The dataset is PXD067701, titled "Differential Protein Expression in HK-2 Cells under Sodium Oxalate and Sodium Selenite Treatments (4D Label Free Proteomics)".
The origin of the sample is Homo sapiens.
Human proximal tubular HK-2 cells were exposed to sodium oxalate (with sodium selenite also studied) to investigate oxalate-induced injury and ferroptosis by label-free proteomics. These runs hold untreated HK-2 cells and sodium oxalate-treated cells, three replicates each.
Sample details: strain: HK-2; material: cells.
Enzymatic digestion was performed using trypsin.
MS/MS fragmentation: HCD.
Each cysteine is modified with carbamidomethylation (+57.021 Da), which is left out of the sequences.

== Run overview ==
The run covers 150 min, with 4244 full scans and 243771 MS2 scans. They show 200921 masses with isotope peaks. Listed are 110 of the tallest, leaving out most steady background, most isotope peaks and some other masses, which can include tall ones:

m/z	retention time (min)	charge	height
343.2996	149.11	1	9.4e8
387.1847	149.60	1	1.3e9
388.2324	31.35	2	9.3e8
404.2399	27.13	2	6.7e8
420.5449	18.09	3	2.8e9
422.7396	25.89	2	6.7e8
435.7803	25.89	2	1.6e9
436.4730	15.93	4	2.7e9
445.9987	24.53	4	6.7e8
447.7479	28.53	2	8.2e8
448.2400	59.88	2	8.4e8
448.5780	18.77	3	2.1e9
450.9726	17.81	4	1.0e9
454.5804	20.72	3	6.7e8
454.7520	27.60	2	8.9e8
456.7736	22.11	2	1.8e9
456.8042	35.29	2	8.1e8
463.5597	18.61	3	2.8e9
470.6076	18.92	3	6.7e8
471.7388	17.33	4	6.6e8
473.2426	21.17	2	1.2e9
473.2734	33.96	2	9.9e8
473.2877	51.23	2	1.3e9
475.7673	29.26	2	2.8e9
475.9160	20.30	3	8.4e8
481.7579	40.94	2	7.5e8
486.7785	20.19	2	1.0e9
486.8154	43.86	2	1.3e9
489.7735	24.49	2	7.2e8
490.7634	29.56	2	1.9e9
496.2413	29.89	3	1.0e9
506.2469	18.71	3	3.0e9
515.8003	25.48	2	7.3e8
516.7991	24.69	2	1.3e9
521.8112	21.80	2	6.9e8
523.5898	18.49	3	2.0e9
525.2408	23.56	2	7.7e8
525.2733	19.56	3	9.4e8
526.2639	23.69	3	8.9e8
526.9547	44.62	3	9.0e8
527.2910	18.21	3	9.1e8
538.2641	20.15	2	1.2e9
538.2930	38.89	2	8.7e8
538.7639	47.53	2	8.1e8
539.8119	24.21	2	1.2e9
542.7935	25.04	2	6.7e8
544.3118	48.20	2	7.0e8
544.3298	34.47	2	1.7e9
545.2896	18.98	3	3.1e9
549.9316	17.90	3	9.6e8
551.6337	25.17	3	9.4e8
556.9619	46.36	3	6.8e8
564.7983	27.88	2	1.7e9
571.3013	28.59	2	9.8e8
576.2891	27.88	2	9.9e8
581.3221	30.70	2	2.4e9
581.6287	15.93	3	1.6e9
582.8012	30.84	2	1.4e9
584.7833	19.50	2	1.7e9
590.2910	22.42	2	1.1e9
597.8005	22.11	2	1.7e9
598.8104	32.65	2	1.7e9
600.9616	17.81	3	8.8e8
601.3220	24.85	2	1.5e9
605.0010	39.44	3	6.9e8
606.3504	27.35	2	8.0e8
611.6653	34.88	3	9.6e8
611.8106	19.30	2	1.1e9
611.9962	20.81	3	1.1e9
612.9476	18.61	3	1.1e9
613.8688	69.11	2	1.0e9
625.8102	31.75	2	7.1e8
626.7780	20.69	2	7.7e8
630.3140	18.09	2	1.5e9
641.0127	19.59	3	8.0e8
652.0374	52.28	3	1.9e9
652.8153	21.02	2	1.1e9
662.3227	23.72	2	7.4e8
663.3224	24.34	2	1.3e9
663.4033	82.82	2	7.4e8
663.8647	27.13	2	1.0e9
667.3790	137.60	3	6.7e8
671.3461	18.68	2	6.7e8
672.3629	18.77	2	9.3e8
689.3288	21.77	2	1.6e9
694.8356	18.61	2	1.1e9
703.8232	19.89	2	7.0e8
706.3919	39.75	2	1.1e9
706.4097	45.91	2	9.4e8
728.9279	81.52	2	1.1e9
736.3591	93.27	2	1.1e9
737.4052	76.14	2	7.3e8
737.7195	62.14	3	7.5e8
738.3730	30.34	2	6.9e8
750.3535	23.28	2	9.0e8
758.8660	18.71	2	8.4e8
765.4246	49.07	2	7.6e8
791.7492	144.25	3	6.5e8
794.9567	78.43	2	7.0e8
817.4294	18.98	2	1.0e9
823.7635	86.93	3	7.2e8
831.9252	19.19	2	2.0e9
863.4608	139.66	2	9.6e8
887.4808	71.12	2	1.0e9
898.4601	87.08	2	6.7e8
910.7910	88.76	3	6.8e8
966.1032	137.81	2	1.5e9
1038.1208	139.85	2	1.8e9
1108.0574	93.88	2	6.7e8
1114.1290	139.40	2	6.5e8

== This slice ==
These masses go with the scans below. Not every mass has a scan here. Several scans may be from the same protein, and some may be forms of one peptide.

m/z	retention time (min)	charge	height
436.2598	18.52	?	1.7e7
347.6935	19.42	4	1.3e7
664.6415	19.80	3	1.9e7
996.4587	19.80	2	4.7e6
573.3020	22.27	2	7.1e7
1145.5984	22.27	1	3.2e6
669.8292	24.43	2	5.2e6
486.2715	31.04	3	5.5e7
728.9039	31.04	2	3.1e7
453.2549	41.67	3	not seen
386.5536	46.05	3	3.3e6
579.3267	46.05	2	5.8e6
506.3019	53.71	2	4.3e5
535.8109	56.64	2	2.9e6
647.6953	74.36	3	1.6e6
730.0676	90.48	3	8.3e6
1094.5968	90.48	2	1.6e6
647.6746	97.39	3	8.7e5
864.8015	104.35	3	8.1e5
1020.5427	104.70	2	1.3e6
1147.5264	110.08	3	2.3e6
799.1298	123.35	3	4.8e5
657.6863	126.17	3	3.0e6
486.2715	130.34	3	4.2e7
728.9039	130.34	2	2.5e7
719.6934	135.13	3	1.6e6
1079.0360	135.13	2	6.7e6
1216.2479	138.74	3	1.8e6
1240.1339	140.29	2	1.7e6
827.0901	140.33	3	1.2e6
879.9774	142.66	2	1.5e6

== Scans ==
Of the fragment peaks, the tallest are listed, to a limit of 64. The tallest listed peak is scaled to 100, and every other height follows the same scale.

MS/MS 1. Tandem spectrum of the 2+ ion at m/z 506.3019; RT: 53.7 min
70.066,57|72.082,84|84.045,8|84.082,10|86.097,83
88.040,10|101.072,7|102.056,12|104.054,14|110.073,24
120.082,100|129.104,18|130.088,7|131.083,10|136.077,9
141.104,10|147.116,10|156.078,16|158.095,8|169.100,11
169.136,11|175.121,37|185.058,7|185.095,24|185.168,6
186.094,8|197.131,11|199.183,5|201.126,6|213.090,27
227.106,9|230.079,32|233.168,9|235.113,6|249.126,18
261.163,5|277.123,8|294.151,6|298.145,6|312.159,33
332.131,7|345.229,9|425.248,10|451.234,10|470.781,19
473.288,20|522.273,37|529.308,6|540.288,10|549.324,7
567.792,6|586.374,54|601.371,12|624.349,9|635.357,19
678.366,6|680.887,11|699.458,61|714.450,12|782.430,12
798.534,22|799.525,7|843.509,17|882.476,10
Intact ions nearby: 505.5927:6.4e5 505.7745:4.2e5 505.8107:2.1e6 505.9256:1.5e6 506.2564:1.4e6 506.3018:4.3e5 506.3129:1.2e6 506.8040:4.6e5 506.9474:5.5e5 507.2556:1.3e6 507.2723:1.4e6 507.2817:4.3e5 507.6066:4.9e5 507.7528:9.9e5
Candidate peptides:
1) APEIELALR (confidence 65%)
Source protein: T-complex protein 1 subunit delta (CCT4, P50991), if the peptide is right
Peak annotations:
y1	175.12
y5	601.37
y6	714.45
y7	843.51
y8++	470.78
b2	169.10
b3	298.15
y1-NH3	158.10
b6-H2O	635.36
a2	141.10
Imm-P	70.07
Imm-E-H2O	84.05
Imm-L/I	86.10
Imm-E	102.06

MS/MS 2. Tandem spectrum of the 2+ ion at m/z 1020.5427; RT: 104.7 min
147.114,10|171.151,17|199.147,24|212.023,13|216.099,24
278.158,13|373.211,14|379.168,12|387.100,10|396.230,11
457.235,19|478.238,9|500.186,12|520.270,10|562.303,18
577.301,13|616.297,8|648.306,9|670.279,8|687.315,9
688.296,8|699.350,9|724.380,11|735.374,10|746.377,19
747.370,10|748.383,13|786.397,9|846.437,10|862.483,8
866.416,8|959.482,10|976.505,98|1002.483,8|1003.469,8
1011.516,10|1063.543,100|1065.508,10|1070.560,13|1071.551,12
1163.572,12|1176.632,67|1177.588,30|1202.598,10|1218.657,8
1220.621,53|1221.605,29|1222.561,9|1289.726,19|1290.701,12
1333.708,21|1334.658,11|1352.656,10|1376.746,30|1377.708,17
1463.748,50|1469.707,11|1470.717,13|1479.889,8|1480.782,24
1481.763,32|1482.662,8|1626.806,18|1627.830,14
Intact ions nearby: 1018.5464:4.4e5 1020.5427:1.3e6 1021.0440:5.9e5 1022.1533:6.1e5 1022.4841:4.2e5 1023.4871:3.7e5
Candidate peptides:
1) VVSQYSSLLSPMSVNAVMK (confidence 99%)
Source protein: T-complex protein 1 subunit delta (CCT4, P50991)
Peak annotations:
y1	147.11
y2	278.16
y5	562.30
y9	976.51
y10	1063.54
y11	1176.63
y12	1289.73
y13	1376.75
y14	1463.75
y15	1626.81
b2	199.15
b5	577.30
y9-NH3	959.48
b4-H2O	396.23
b8-H2O	846.44
a2	171.15
parent-H2O++	1011.52
internal SQ	216.10
internal SQY	379.17
internal VSQY	478.24

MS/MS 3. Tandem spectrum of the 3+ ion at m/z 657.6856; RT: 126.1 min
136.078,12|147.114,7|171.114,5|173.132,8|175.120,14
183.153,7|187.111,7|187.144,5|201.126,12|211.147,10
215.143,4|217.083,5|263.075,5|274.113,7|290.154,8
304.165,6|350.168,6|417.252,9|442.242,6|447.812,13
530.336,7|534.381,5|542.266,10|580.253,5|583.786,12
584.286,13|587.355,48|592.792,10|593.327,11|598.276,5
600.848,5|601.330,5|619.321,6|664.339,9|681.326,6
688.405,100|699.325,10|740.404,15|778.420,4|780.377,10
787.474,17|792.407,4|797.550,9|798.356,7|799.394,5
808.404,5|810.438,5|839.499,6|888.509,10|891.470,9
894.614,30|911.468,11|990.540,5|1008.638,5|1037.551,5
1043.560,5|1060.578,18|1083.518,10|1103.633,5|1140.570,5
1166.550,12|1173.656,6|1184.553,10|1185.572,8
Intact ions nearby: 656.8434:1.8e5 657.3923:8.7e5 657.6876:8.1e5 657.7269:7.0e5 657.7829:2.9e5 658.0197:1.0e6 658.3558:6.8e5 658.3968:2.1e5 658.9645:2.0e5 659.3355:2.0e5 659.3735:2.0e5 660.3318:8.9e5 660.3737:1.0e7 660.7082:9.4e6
Candidate peptides:
1) TPDFHTVIGDTVTGLLER (confidence 99%)
Source protein: Nucleolar protein 11 (NOL11, Q9H8H0)
Peak annotations:
y1	175.12
y2	304.17
y3	417.25
y4	530.34
y5	587.36
y6	688.41
y7	787.47
y10	1060.58
y11	1173.66
b6	699.33
b8	911.47
b10	1083.52
b10++	542.27
b11	1184.55
b11++	592.79
b5-H2O	580.25
b7-H2O	780.38
b11-H2O	1166.55
b11-H2O++	583.79
a2	171.11
internal TV-CO	173.13
internal TV	201.13
internal DT	217.08
b11-H2O++ M+1	584.29

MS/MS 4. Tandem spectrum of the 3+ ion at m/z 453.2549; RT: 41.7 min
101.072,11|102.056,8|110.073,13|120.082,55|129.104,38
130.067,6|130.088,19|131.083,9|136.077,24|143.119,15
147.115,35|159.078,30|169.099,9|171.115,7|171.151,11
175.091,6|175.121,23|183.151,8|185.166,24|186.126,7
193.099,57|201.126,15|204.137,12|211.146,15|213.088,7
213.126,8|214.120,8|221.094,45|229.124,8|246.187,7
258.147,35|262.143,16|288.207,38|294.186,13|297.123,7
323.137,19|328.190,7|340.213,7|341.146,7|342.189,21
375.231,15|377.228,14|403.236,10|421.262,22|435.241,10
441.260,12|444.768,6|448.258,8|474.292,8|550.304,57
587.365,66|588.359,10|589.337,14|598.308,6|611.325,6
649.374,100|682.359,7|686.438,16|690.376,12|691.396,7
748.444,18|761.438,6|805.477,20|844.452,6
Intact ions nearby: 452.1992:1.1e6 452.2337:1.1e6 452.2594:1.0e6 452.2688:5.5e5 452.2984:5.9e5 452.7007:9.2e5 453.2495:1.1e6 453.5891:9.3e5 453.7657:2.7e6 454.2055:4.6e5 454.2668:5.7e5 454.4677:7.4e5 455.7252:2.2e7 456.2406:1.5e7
Candidate peptides:
1) VIDPATATSVDLR (confidence 90%)
Source protein: T-complex protein 1 subunit delta (CCT4, P50991)
Peak annotations:
y1	175.12
y2	288.21
y3	403.24
y5	589.34
y6	690.38
b3	328.19
y8-H2O	844.45
a2	185.17

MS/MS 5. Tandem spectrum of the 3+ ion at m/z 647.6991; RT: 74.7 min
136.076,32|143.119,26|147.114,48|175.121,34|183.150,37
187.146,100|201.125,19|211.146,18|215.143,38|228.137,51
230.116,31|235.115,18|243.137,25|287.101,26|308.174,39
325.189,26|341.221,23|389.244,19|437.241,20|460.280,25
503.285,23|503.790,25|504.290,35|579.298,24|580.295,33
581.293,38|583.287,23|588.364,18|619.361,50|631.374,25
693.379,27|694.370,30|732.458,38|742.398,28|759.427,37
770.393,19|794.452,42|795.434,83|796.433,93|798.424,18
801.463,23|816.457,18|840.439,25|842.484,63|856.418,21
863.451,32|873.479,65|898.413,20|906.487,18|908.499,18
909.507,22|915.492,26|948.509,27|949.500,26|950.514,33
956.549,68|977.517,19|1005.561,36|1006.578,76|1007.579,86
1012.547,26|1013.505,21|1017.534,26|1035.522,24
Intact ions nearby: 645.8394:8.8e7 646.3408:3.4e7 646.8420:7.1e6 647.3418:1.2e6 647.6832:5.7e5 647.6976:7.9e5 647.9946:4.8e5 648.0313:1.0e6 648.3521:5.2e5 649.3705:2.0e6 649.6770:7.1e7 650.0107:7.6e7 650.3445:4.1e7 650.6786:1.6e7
Candidate peptides:
1) GIHPTIISESFQK[Carbamyl]ALEK (confidence 90%)
Source protein: T-complex protein 1 subunit delta (CCT4, P50991)
Peak annotations:
y1	147.11
y3	389.24
y4	460.28
y5	631.37
b3	308.17
b6	619.36
b7	732.46
b9	948.51
b8-H2O	801.46
b10-H2O	1017.53
a2	143.12

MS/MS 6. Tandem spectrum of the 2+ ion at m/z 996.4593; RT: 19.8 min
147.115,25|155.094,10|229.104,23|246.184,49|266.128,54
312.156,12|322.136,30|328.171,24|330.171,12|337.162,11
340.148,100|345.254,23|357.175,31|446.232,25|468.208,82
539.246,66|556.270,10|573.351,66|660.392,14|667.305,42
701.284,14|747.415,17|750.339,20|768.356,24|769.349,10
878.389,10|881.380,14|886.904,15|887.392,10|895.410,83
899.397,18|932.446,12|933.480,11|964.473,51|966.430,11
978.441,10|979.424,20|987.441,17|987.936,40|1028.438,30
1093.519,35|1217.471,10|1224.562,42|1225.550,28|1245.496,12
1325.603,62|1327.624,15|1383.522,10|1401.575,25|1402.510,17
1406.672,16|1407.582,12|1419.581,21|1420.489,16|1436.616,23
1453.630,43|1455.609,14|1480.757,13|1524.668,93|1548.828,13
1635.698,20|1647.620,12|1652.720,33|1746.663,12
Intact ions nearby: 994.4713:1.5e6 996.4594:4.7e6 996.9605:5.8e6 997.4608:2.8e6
Candidate peptides:
1) AMHQAQTMEGCSSPMVVK (confidence 99%)
Source protein: CUGBP Elav-like family member 1 (CELF1, Q92879)
Peak annotations:
y1	147.12
y2	246.18
y3	345.25
y5	573.35
y6	660.39
y7	747.42
y9	964.47
y10	1093.52
y11	1224.56
y12	1325.60
y16++	895.41
b3	340.15
b4	468.21
b5	539.25
b6	667.31
b7	768.36
b8	899.40
b9	1028.44
b11	1245.50
b13	1419.58
y16-NH3++	886.90
b3-H2O	322.14
b7-H2O	750.34
b8-H2O	881.38
b13-H2O++	701.28
a3	312.16
parent-H2O++	987.44
parent-NH3++	987.94
internal PM	229.10
internal HQ	266.13
internal PMV	328.17

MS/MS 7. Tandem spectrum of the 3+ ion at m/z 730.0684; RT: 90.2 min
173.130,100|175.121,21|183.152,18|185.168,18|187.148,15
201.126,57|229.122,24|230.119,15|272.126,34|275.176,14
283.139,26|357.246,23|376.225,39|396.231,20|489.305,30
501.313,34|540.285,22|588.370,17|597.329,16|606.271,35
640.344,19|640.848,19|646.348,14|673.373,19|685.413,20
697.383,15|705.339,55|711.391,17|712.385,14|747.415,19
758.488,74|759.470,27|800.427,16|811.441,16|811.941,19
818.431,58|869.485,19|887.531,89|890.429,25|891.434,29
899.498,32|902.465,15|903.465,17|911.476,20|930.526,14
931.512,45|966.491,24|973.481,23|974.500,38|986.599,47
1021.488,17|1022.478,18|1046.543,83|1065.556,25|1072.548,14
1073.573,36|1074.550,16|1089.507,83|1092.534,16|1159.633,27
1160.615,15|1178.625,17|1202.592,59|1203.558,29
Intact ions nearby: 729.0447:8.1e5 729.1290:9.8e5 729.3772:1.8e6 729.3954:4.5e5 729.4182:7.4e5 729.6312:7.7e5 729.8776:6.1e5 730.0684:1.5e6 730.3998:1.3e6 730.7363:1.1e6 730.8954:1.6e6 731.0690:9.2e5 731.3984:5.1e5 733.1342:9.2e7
Candidate peptides:
1) KLGGTIDDCELVEGLVLTQK (confidence 90%)
Source protein: T-complex protein 1 subunit delta (CCT4, P50991)
Peak annotations:
y2	275.18
y3	376.23
y4	489.31
y5	588.37
y7	758.49
y8	887.53
y9	986.60
b8	800.43
b10	1089.51
b11	1202.59

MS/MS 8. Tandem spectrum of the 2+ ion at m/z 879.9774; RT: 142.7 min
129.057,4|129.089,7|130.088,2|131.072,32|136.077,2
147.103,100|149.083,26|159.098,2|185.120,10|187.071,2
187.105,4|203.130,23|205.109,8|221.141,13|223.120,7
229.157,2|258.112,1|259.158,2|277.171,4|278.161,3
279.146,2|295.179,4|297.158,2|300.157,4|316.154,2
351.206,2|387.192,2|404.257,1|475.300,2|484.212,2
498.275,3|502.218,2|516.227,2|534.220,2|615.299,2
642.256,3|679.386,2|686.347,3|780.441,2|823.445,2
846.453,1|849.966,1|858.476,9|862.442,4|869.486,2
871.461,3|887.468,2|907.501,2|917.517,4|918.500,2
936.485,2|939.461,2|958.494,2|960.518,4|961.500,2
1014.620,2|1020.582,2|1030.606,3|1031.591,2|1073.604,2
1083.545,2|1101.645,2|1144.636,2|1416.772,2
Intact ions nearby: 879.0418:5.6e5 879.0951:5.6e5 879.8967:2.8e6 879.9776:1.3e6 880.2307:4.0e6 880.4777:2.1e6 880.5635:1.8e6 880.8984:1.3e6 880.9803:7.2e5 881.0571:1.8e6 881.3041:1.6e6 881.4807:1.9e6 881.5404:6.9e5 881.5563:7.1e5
Candidate peptides:
1) DALSDLALHFLNK[Carbamyl]MK (confidence 35%)
Source protein: T-complex protein 1 subunit delta (CCT4, P50991), if the peptide is right
Peak annotations:
y6	823.45
y7	960.52
y8	1073.60
y9	1144.64
b2	187.07
b3	300.16
b4	387.19
b5	502.22
b6	615.30
b7	686.35
b9	936.49
b10	1083.55
y1-NH3	130.09
b5-H2O	484.21
parent-NH3++	871.46

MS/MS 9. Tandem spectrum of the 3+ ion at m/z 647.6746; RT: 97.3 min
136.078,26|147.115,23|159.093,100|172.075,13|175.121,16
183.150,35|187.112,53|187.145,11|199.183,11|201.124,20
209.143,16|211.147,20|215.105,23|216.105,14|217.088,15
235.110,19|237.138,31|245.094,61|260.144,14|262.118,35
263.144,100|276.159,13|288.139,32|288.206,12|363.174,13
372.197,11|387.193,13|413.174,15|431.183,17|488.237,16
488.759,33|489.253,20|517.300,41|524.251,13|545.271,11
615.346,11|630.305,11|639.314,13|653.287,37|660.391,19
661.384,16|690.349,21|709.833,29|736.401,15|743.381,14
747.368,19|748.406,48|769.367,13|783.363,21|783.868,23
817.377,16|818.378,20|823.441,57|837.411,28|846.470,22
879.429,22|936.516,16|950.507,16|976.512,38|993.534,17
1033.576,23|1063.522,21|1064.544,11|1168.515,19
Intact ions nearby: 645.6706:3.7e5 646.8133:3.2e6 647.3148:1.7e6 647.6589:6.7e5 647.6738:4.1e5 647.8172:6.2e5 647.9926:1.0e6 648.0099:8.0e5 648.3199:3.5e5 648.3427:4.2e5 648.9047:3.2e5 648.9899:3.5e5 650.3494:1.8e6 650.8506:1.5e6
Against scan 2, the neutral mass is about 99.07 Da lighter. Shared peaks include scan 2's y1, y9 and y10.
Candidate peptides:
1) VSQYSSLLSPMSVNAVMK (confidence 80%)
Source protein: T-complex protein 1 subunit delta (CCT4, P50991), if the peptide is right
Peak annotations:
y1	147.12
y6	661.38
y7	748.41
y8	879.43
y9	976.51
y9++	488.76
y10	1063.52
b2	187.11
y2-H2O	260.14
y5-NH3	545.27
b7-H2O	747.37
Imm-Y	136.08

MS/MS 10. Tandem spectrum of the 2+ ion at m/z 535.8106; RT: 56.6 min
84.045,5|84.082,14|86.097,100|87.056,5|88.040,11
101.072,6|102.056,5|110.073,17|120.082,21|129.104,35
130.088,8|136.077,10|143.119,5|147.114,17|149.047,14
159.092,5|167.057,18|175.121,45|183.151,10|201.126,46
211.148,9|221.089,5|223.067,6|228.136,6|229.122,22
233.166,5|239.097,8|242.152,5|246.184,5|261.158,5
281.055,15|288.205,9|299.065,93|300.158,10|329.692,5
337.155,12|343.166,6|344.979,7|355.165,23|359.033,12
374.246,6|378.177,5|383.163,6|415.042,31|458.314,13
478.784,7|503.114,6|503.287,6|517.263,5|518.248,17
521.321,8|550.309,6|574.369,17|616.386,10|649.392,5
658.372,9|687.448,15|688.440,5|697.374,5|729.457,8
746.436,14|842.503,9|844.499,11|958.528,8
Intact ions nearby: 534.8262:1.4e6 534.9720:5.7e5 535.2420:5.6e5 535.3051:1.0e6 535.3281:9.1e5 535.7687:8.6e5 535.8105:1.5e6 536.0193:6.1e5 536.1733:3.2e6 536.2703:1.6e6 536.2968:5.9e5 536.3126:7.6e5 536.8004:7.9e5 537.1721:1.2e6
Candidate peptides:
1) DLALHFLNK (confidence 90%)
Source protein: T-complex protein 1 subunit delta (CCT4, P50991)
Peak annotations:
y1	147.11
y2	261.16
y3	374.25
y4	521.32
y5	658.37
y5++	329.69
y7	842.50
b2	229.12
b3	300.16
b5	550.31
b6	697.37
y1-H2O	129.10
y1-NH3	130.09
a1	88.04
a2	201.13
Imm-K-NH3	84.08
Imm-L/I	86.10
Imm-N	87.06
Imm-H	110.07
Imm-F	120.08

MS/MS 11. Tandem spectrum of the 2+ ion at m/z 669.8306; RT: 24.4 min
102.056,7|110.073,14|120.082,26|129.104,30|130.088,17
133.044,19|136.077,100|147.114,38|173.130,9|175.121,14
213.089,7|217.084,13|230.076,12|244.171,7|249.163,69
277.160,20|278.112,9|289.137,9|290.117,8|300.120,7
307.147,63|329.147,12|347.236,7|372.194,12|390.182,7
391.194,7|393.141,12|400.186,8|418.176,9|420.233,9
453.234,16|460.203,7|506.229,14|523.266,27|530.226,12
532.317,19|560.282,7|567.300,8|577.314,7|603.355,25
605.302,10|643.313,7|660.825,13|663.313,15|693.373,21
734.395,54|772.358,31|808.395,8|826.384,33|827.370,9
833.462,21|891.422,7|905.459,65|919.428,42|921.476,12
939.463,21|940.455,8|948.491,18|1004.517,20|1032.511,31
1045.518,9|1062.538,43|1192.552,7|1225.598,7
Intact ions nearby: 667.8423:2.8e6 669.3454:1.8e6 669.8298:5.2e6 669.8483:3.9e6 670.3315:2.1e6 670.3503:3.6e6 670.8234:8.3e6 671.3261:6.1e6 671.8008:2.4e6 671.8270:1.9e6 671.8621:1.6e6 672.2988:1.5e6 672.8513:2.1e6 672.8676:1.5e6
Candidate peptides:
1) EREDIEFICK (confidence 99%)
Source protein: T-complex protein 1 subunit delta (CCT4, P50991)
Peak annotations:
y1	147.11
y2	307.15
y3	420.23
y4	567.30
y9++	605.30
b4	530.23
b5	643.31
b6	772.36
b7	919.43
b8	1032.51
b9	1192.55
y1-H2O	129.10
y1-NH3	130.09
y2-H2O	289.14
y2-NH3	290.12
a1	102.06
a8	1004.52
parent-H2O++	660.83
Imm-F	120.08
Imm-C(cam)	133.04

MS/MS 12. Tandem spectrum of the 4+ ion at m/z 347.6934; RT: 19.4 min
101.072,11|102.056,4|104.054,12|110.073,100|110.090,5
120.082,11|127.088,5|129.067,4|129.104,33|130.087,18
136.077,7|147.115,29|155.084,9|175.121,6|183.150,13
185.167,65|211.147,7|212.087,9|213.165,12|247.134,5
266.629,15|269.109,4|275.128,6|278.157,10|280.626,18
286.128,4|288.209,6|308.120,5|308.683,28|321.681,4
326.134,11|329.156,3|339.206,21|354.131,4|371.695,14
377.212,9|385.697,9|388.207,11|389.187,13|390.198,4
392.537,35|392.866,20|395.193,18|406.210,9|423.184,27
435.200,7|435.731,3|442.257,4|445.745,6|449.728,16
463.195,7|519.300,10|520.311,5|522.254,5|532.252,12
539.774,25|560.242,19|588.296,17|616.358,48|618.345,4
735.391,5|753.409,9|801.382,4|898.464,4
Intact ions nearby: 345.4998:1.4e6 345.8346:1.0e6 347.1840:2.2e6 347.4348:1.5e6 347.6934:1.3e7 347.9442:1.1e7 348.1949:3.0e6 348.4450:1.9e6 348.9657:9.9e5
Candidate peptides:
1) VLPGMHHPIQMK (confidence 99%)
Source protein: CUGBP Elav-like family member 1 (CELF1, Q92879)
Peak annotations:
y1	147.12
y2	278.16
y3	406.21
y4	519.30
y5	616.36
y5++	308.68
y6	753.41
y6++	377.21
y7++	445.75
y9++	539.77
y10++	588.30
y10+++	392.54
b2	213.17
y1-H2O	129.10
y1-NH3	130.09
y3-H2O	388.21
y3-NH3	389.19
a2	185.17
internal PG-CO	127.09
internal PG	155.08
internal LP-CO	183.15
internal LP	211.15
internal HH-CO	247.13
internal MH	269.11
internal HH	275.13
internal GMH	326.13
internal PIQ	339.21
internal PGMH	423.18
internal GMHH	463.20
internal PGMHH	560.24
Imm-Q	101.07
Imm-M	104.05
Imm-H	110.07

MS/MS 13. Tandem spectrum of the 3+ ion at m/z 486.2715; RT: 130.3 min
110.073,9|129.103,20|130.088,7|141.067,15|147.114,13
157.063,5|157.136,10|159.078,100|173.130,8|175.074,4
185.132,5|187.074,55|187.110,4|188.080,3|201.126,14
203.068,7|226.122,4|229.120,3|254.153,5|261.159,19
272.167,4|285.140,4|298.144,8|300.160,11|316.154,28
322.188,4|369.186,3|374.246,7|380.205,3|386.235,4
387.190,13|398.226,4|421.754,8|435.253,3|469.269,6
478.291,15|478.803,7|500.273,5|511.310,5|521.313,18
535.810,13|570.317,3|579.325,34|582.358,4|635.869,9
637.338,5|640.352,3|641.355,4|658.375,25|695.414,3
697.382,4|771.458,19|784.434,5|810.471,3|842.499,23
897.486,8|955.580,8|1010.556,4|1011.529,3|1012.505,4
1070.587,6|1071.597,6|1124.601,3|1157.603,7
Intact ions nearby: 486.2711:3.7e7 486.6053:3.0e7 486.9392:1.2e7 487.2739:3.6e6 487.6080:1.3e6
Compared with scan 10, this peptide measures about 386.19 Da heavier. Recurring here: that scan's y1, y2, y3, y4, y5 and y7.
Candidate peptides:
1) DALSDLALHFLNK (confidence 99%)
Source protein: T-complex protein 1 subunit delta (CCT4, P50991)
Peak annotations:
y1	147.11
y2	261.16
y3	374.25
y4	521.31
y5	658.38
y6	771.46
y6++	386.24
y7	842.50
y7++	421.75
y8	955.58
y8++	478.29
y9++	535.81
y10++	579.33
y11++	635.87
b2	187.07
b3	300.16
b4	387.19
y1-H2O	129.10
y1-NH3	130.09
y5-NH3	641.36
y10-H2O++	570.32
b4-H2O	369.19
a2	159.08
a3	272.17
internal AL-CO	157.14
internal LS-CO	173.13
internal SD-CO	175.07
internal AL	185.13
internal LS	201.13
internal SD	203.07
internal DL	229.12
internal HF	285.14
internal LSD-H2O	298.14
internal LSD	316.15
internal ALH	322.19
internal LHF	398.23
internal LHFL	511.31
Imm-H	110.07

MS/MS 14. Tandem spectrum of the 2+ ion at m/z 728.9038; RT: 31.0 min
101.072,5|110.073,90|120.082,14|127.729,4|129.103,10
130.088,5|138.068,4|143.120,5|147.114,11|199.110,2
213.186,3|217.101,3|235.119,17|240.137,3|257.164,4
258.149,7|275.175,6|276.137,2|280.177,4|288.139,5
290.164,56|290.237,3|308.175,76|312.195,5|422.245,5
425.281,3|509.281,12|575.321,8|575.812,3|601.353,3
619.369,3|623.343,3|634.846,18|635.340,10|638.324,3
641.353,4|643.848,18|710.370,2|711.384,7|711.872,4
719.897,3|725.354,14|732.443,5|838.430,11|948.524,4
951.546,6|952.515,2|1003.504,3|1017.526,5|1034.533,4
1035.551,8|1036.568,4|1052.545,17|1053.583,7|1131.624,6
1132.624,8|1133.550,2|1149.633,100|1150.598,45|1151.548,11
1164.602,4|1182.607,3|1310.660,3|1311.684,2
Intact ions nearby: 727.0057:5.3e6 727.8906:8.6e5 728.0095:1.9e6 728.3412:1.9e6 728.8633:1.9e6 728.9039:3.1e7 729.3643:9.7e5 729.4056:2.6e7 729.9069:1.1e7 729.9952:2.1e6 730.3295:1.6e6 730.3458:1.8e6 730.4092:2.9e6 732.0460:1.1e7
Relative to scan 5, this peptide measures about 484.28 Da lighter. Shared peaks include that scan's b3, b6, b7, b9 and y1.
Candidate peptides:
1) GIHPTIISESFQK (confidence 99%)
Source protein: T-complex protein 1 subunit delta (CCT4, P50991)
Peak annotations:
y1	147.11
y2	275.18
y3	422.25
y4	509.28
y5	638.32
y6	725.35
y7	838.43
y9	1052.55
y10	1149.63
y10++	575.32
y11++	643.85
b3	308.18
b6	619.37
b7	732.44
b9	948.52
b10	1035.55
b11	1182.61
b12	1310.66
y1-H2O	129.10
y1-NH3	130.09
y2-H2O	257.16
y2-NH3	258.15
y9-H2O	1034.53
y10-H2O	1131.62
y11-H2O++	634.85
y11-NH3++	635.34
b3-H2O	290.16
b6-H2O	601.35
b10-H2O	1017.53
b11-H2O	1164.60
a2	143.12
a3	280.18
parent-H2O++	719.90
internal PT	199.11
internal HP	235.12
internal FQ	276.14
internal PTI	312.20
internal PTII	425.28
internal PTIISE	641.35
Imm-Q	101.07
Imm-H	110.07
Imm-F	120.08
y10-H2O M+1	1132.62

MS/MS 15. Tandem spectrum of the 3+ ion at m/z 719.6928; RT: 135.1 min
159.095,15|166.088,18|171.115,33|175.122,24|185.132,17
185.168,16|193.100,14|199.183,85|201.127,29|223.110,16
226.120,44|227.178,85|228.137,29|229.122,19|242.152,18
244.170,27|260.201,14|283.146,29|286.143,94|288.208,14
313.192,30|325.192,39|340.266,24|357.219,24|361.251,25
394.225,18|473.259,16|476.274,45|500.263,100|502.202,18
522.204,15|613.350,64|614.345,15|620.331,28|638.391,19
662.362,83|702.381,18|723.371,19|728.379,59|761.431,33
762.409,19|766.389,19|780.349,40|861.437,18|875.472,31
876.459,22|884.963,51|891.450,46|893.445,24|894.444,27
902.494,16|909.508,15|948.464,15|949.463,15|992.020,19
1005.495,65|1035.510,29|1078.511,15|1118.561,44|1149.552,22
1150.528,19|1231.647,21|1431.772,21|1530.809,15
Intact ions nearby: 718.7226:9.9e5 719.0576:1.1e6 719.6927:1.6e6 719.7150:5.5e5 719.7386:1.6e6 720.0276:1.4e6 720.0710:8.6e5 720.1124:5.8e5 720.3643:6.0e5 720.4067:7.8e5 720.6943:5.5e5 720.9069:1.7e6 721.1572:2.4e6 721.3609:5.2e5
Candidate peptides:
1) LLLAGYDDFNCNVWDTLK (confidence 99%)
Source protein: Guanine nucleotide-binding protein subunit beta-4 (GNB4, Q9HAV0)
Peak annotations:
y2	260.20
y3	361.25
y4	476.27
y5	662.36
y6	761.43
y7	875.47
y8	1035.51
y9	1149.55
b2	227.18
b3	340.27
b8	861.44
a2	199.18
internal LAG	242.15
Imm-W	159.10

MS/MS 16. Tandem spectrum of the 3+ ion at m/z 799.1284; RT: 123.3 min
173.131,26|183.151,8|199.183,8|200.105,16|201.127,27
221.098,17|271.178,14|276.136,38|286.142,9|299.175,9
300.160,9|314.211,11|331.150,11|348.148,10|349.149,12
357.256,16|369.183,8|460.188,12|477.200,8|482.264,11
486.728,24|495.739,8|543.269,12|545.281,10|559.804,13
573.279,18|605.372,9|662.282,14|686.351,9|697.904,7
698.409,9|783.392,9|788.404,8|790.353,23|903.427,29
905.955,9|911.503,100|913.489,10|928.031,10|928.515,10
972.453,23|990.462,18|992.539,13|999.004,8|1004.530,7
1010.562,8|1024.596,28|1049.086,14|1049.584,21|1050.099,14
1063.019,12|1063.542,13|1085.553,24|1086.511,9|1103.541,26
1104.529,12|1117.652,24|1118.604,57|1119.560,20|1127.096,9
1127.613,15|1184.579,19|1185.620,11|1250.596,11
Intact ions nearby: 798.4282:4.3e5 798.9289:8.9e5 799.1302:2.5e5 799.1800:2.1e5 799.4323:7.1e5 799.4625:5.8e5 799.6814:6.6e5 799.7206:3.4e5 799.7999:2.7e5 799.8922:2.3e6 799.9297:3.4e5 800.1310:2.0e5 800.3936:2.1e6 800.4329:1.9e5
Candidate peptides:
1) AAGVLEGALGPHVVTNLYLYPIK (confidence 60%)
Source protein: Molybdenum cofactor sulfurase (MOCOS, Q96EN8), if the peptide is right
Peak annotations:
y3	357.26
y17++	928.03
y18++	992.54
y19++	1049.09
b3	200.11
b4	299.18
y21-NH3++	1118.60
a4	271.18
y19++ M+1	1049.58

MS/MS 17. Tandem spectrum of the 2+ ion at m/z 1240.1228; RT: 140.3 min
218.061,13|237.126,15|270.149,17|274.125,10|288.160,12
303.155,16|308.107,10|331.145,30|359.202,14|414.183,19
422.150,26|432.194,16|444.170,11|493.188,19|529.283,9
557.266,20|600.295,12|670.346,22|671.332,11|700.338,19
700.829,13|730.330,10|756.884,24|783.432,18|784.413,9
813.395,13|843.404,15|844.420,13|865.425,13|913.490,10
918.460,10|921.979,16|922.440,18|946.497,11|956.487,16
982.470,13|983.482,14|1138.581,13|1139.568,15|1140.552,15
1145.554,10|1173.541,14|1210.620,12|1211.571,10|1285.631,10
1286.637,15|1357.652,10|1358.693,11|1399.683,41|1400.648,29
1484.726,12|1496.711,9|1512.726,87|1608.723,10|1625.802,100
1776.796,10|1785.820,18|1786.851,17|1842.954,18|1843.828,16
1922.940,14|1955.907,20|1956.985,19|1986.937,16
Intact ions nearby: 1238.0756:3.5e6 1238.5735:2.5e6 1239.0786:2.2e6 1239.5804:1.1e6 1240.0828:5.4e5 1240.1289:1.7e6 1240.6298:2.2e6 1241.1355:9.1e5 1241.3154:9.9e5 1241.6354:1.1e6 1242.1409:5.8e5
Candidate peptides:
1) ADQELLLYSHDNIICGITSVAF (confidence 90%)
Source protein: Guanine nucleotide-binding protein subunit beta-4 (GNB4, Q9HAV0)
Peak annotations:
y2	237.13
y17	1922.94
b4	444.17
b5	557.27
b6	670.35
b7	783.43
b8	946.50
b11	1285.63
b12	1399.68
b12++	700.34
b13	1512.73
b13++	756.88
b14	1625.80
b15	1785.82
y20-NH3++	1138.58
internal TSV-H2O	270.15
internal TSV	288.16
internal ICG	331.15
internal CGIT	432.19
b11 M+1	1286.64

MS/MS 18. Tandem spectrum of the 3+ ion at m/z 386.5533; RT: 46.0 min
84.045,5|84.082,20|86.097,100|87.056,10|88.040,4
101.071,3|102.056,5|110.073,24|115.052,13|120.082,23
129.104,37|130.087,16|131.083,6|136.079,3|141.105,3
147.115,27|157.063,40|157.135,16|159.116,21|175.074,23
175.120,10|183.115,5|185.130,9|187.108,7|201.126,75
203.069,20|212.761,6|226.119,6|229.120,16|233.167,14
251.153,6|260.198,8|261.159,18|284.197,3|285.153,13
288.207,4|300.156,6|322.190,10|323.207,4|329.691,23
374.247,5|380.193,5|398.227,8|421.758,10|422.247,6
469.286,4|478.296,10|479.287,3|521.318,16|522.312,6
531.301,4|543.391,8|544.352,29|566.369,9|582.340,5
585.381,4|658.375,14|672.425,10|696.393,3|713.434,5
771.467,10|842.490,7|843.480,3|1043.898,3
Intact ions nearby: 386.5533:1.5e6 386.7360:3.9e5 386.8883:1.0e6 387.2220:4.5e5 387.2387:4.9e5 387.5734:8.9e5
Compared with scan 10, this peptide measures about 87.03 Da heavier. Recurring here: that scan's y1, y2, y3, y4, y5 and y5++.
Candidate peptides:
1) SDLALHFLNK (confidence 99%)
Source protein: T-complex protein 1 subunit delta (CCT4, P50991)
Peak annotations:
y1	147.12
y2	261.16
y2++	131.08
y3	374.25
y4	521.32
y5	658.38
y5++	329.69
y6	771.47
y7++	421.76
y8++	478.30
b2	203.07
y1-H2O	129.10
y1-NH3	130.09
a2	175.07
internal ALH	322.19
Imm-K-NH3	84.08
Imm-L/I	86.10
Imm-N	87.06
Imm-D	88.04
Imm-H	110.07
Imm-F	120.08

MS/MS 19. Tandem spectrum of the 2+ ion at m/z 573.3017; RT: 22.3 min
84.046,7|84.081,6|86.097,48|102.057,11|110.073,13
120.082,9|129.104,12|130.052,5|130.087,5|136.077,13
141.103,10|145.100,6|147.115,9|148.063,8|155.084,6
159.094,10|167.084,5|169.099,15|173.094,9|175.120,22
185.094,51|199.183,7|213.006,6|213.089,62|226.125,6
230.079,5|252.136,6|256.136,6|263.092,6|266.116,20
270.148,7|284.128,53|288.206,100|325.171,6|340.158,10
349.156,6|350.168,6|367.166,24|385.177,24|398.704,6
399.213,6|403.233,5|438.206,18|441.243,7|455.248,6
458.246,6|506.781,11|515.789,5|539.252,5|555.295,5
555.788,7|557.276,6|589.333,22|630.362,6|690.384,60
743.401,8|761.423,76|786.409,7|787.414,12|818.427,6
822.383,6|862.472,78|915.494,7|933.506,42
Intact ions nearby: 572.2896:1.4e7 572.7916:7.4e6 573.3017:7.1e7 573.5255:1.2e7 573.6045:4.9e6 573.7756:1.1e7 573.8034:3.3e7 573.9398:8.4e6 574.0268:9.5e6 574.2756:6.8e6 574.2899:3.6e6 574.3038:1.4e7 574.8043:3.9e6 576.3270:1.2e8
Against scan 4, the neutral mass is about 212.15 Da lighter. The peaks in common include that scan's y1, y2, y3, y5 and y6.
Candidate peptides:
1) DPATATSVDLR (confidence 99%)
Source protein: T-complex protein 1 subunit delta (CCT4, P50991)
Peak annotations:
y1	175.12
y2	288.21
y3	403.23
y5	589.33
y6	690.38
y7	761.42
y8	862.47
y9	933.51
y10++	515.79
b2	213.09
b3	284.13
b4	385.18
y7-H2O	743.40
y9-H2O	915.49
y9-H2O++	458.25
y10-H2O++	506.78
b3-H2O	266.12
b4-H2O	367.17
b5-H2O	438.21
b6-H2O	539.25
a2	185.09
a3	256.14
internal PA-CO	141.10
internal AT-CO	145.10
internal AT-H2O	155.08
internal PA	169.10
internal AT	173.09
internal PAT-H2O	252.14
internal PAT	270.15
Imm-L/I	86.10

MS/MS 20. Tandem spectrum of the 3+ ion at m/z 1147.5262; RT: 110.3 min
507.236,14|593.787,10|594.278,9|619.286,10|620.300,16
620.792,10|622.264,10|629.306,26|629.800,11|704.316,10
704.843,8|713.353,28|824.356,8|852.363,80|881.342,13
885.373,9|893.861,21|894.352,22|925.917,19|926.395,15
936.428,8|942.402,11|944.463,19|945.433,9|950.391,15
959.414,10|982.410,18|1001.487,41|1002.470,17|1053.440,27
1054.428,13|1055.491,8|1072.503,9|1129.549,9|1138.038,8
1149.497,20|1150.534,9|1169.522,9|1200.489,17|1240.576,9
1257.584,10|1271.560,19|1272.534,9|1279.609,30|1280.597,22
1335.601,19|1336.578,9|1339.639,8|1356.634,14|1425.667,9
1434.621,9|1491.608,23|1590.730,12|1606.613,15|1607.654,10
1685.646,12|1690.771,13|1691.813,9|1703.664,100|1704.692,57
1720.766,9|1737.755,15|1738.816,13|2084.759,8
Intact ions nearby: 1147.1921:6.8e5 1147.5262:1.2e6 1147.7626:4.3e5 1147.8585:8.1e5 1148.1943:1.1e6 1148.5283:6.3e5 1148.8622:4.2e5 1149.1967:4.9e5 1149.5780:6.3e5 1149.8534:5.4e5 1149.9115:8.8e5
Candidate peptides:
1) QSFTGHVSDINAVSFFPN[Deamidated]GYAFATGSDDATCR (confidence 85%)
Source protein: Guanine nucleotide-binding protein subunit beta-4 (GNB4, Q9HAV0)
Peak annotations:
y4	507.24
y5	622.26
y8	881.34
y10	1053.44
y11	1200.49
y13	1434.62
y14	1491.61
y15	1606.61
y16	1703.66
y16++	852.36
b9	959.41
b10	1072.50
b11++	593.79
b12	1257.58
b12++	629.31
b13	1356.63
b15	1590.73
b24++	1280.60
b9-NH3	942.40
b10-NH3	1055.49
b11-NH3	1169.52
b12-NH3	1240.58
b12-H2O++	620.30
b12-NH3++	620.79
b13-NH3	1339.64
b14-H2O	1425.67
b14-H2O++	713.35
b16-NH3	1720.77

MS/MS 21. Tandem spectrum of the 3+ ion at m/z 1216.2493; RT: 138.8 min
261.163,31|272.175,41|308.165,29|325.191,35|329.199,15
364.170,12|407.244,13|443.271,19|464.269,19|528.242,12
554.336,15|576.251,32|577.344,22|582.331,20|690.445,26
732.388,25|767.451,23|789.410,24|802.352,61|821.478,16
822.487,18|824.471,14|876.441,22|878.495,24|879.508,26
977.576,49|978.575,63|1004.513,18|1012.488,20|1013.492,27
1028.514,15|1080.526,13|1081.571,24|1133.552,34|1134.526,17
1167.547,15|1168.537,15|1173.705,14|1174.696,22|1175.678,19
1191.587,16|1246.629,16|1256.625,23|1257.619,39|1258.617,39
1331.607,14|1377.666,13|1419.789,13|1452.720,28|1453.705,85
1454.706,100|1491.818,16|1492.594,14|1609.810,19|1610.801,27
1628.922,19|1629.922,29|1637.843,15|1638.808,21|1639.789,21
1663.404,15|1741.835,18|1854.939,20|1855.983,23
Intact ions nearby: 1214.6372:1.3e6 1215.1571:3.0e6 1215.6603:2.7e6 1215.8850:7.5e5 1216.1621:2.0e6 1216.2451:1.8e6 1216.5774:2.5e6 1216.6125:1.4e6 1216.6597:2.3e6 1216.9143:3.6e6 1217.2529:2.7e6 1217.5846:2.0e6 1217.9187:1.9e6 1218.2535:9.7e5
Candidate peptides:
1) IFLSIGDDSLQETDVNMESVFDYSINSVHDEK (confidence 60%)
Source protein: Nucleolar protein 11 (NOL11, Q9H8H0), if the peptide is right
Peak annotations:
y4	528.24
y9	1028.51
y10	1191.59
y12	1453.71
y14	1639.79
b2	261.16
b4-H2O	443.27
b31-H2O++	1741.84
y12 M+1	1454.71
Likely also present: AVVHGILMGVPVPFPIPEPDGCK (2+, m/z 1215.16): y3 364.17, b4 407.24, b5 464.27, y5 576.25, y7 802.35, b8 821.48, b10 977.58, y9 1012.49

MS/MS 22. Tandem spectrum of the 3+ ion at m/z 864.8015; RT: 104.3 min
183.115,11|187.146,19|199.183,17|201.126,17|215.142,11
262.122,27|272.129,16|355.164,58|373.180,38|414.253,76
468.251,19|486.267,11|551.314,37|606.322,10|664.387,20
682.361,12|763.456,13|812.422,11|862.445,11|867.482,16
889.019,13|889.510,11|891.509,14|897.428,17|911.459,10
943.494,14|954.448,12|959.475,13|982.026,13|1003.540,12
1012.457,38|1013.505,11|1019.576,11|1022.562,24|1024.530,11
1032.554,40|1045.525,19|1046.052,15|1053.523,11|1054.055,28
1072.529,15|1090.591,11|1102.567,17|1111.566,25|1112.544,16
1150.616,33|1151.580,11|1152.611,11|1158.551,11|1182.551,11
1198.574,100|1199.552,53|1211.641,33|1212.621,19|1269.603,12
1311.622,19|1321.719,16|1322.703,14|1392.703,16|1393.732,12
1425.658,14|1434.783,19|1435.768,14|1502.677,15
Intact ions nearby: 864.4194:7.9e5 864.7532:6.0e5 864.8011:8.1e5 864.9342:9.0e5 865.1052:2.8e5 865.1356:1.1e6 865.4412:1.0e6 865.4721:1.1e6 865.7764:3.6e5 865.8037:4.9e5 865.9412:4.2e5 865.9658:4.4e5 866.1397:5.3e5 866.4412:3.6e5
Candidate peptides:
1) GDVTITNDGATILK[Carbamyl]QMQVLHPAAR (confidence 90%)
Source protein: T-complex protein 1 subunit delta (CCT4, P50991)
Peak annotations:
y4	414.25
y5	551.31
y6	664.39
y7	763.46
y8	891.51
y9	1022.56
y10	1150.62
y11	1321.72
y12	1434.78
y18++	1003.54
y19++	1054.06
b3	272.13
b12	1158.55
y19-NH3++	1045.53
y21-NH3++	1152.61
b4-H2O	355.16
b5-H2O	468.25

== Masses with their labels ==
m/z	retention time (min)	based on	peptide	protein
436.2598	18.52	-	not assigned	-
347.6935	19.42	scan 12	VLPGMHHPIQMK	CELF1
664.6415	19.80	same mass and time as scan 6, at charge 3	AMHQAQTMEGCSSPMVVK	CELF1
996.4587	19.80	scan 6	AMHQAQTMEGCSSPMVVK	CELF1
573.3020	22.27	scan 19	DPATATSVDLR	CCT4
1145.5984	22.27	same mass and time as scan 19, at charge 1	DPATATSVDLR	CCT4
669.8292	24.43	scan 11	EREDIEFICK	CCT4
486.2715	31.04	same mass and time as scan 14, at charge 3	GIHPTIISESFQK	CCT4
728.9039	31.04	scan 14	GIHPTIISESFQK	CCT4
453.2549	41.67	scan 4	VIDPATATSVDLR	CCT4
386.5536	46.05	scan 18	SDLALHFLNK	CCT4
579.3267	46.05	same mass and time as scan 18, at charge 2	SDLALHFLNK	CCT4
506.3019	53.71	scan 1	APEIELALR (uncertain)	CCT4, if the peptide is right
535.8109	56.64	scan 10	DLALHFLNK	CCT4
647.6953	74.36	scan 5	GIHPTIISESFQK[Carbamyl]ALEK	CCT4
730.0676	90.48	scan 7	KLGGTIDDCELVEGLVLTQK	CCT4
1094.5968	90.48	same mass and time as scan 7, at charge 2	KLGGTIDDCELVEGLVLTQK	CCT4
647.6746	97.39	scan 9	VSQYSSLLSPMSVNAVMK (uncertain)	CCT4, if the peptide is right
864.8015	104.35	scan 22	GDVTITNDGATILK[Carbamyl]QMQVLHPAAR	CCT4
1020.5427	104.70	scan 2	VVSQYSSLLSPMSVNAVMK	CCT4
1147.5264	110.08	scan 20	QSFTGHVSDINAVSFFPN[Deamidated]GYAFATGSDDATCR	GNB4
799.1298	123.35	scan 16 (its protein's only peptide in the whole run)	AAGVLEGALGPHVVTNLYLYPIK (uncertain)	MOCOS, if the peptide is right (rests on one peptide)
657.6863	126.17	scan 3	TPDFHTVIGDTVTGLLER	NOL11
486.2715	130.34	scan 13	DALSDLALHFLNK	CCT4
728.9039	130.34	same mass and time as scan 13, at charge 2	DALSDLALHFLNK	CCT4
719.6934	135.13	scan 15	LLLAGYDDFNCNVWDTLK	GNB4
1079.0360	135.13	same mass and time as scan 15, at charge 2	LLLAGYDDFNCNVWDTLK	GNB4
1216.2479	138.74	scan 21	IFLSIGDDSLQETDVNMESVFDYSINSVHDEK (uncertain)	NOL11, if the peptide is right
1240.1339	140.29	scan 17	ADQELLLYSHDNIICGITSVAF	GNB4
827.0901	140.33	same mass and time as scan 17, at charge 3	ADQELLLYSHDNIICGITSVAF	GNB4
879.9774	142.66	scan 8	DALSDLALHFLNK[Carbamyl]MK (only a guess)	CCT4, if the peptide is right

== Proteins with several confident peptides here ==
- Scans 2, 4, 5, 7, 10, 11, 13, 14, 18, 19 and 22: 11 peptides of T-complex protein 1 subunit delta (CCT4, P50991). These scans cover residues 66-89, 127-143, 175-206, 213-232, 307-319 and 329-338 of its 539 residues. Scans 1, 8 and 9 may belong here too.
- Scans 6 and 12: 2 peptides of CUGBP Elav-like family member 1 (CELF1, Q92879). These scans cover residues 84-95 and 167-184 of its 486 residues.
- Scans 15, 17 and 20: 3 peptides of Guanine nucleotide-binding protein subunit beta-4 (GNB4, Q9HAV0). These scans cover residues 220-251, 257-278 and 284-301 of its 340 residues.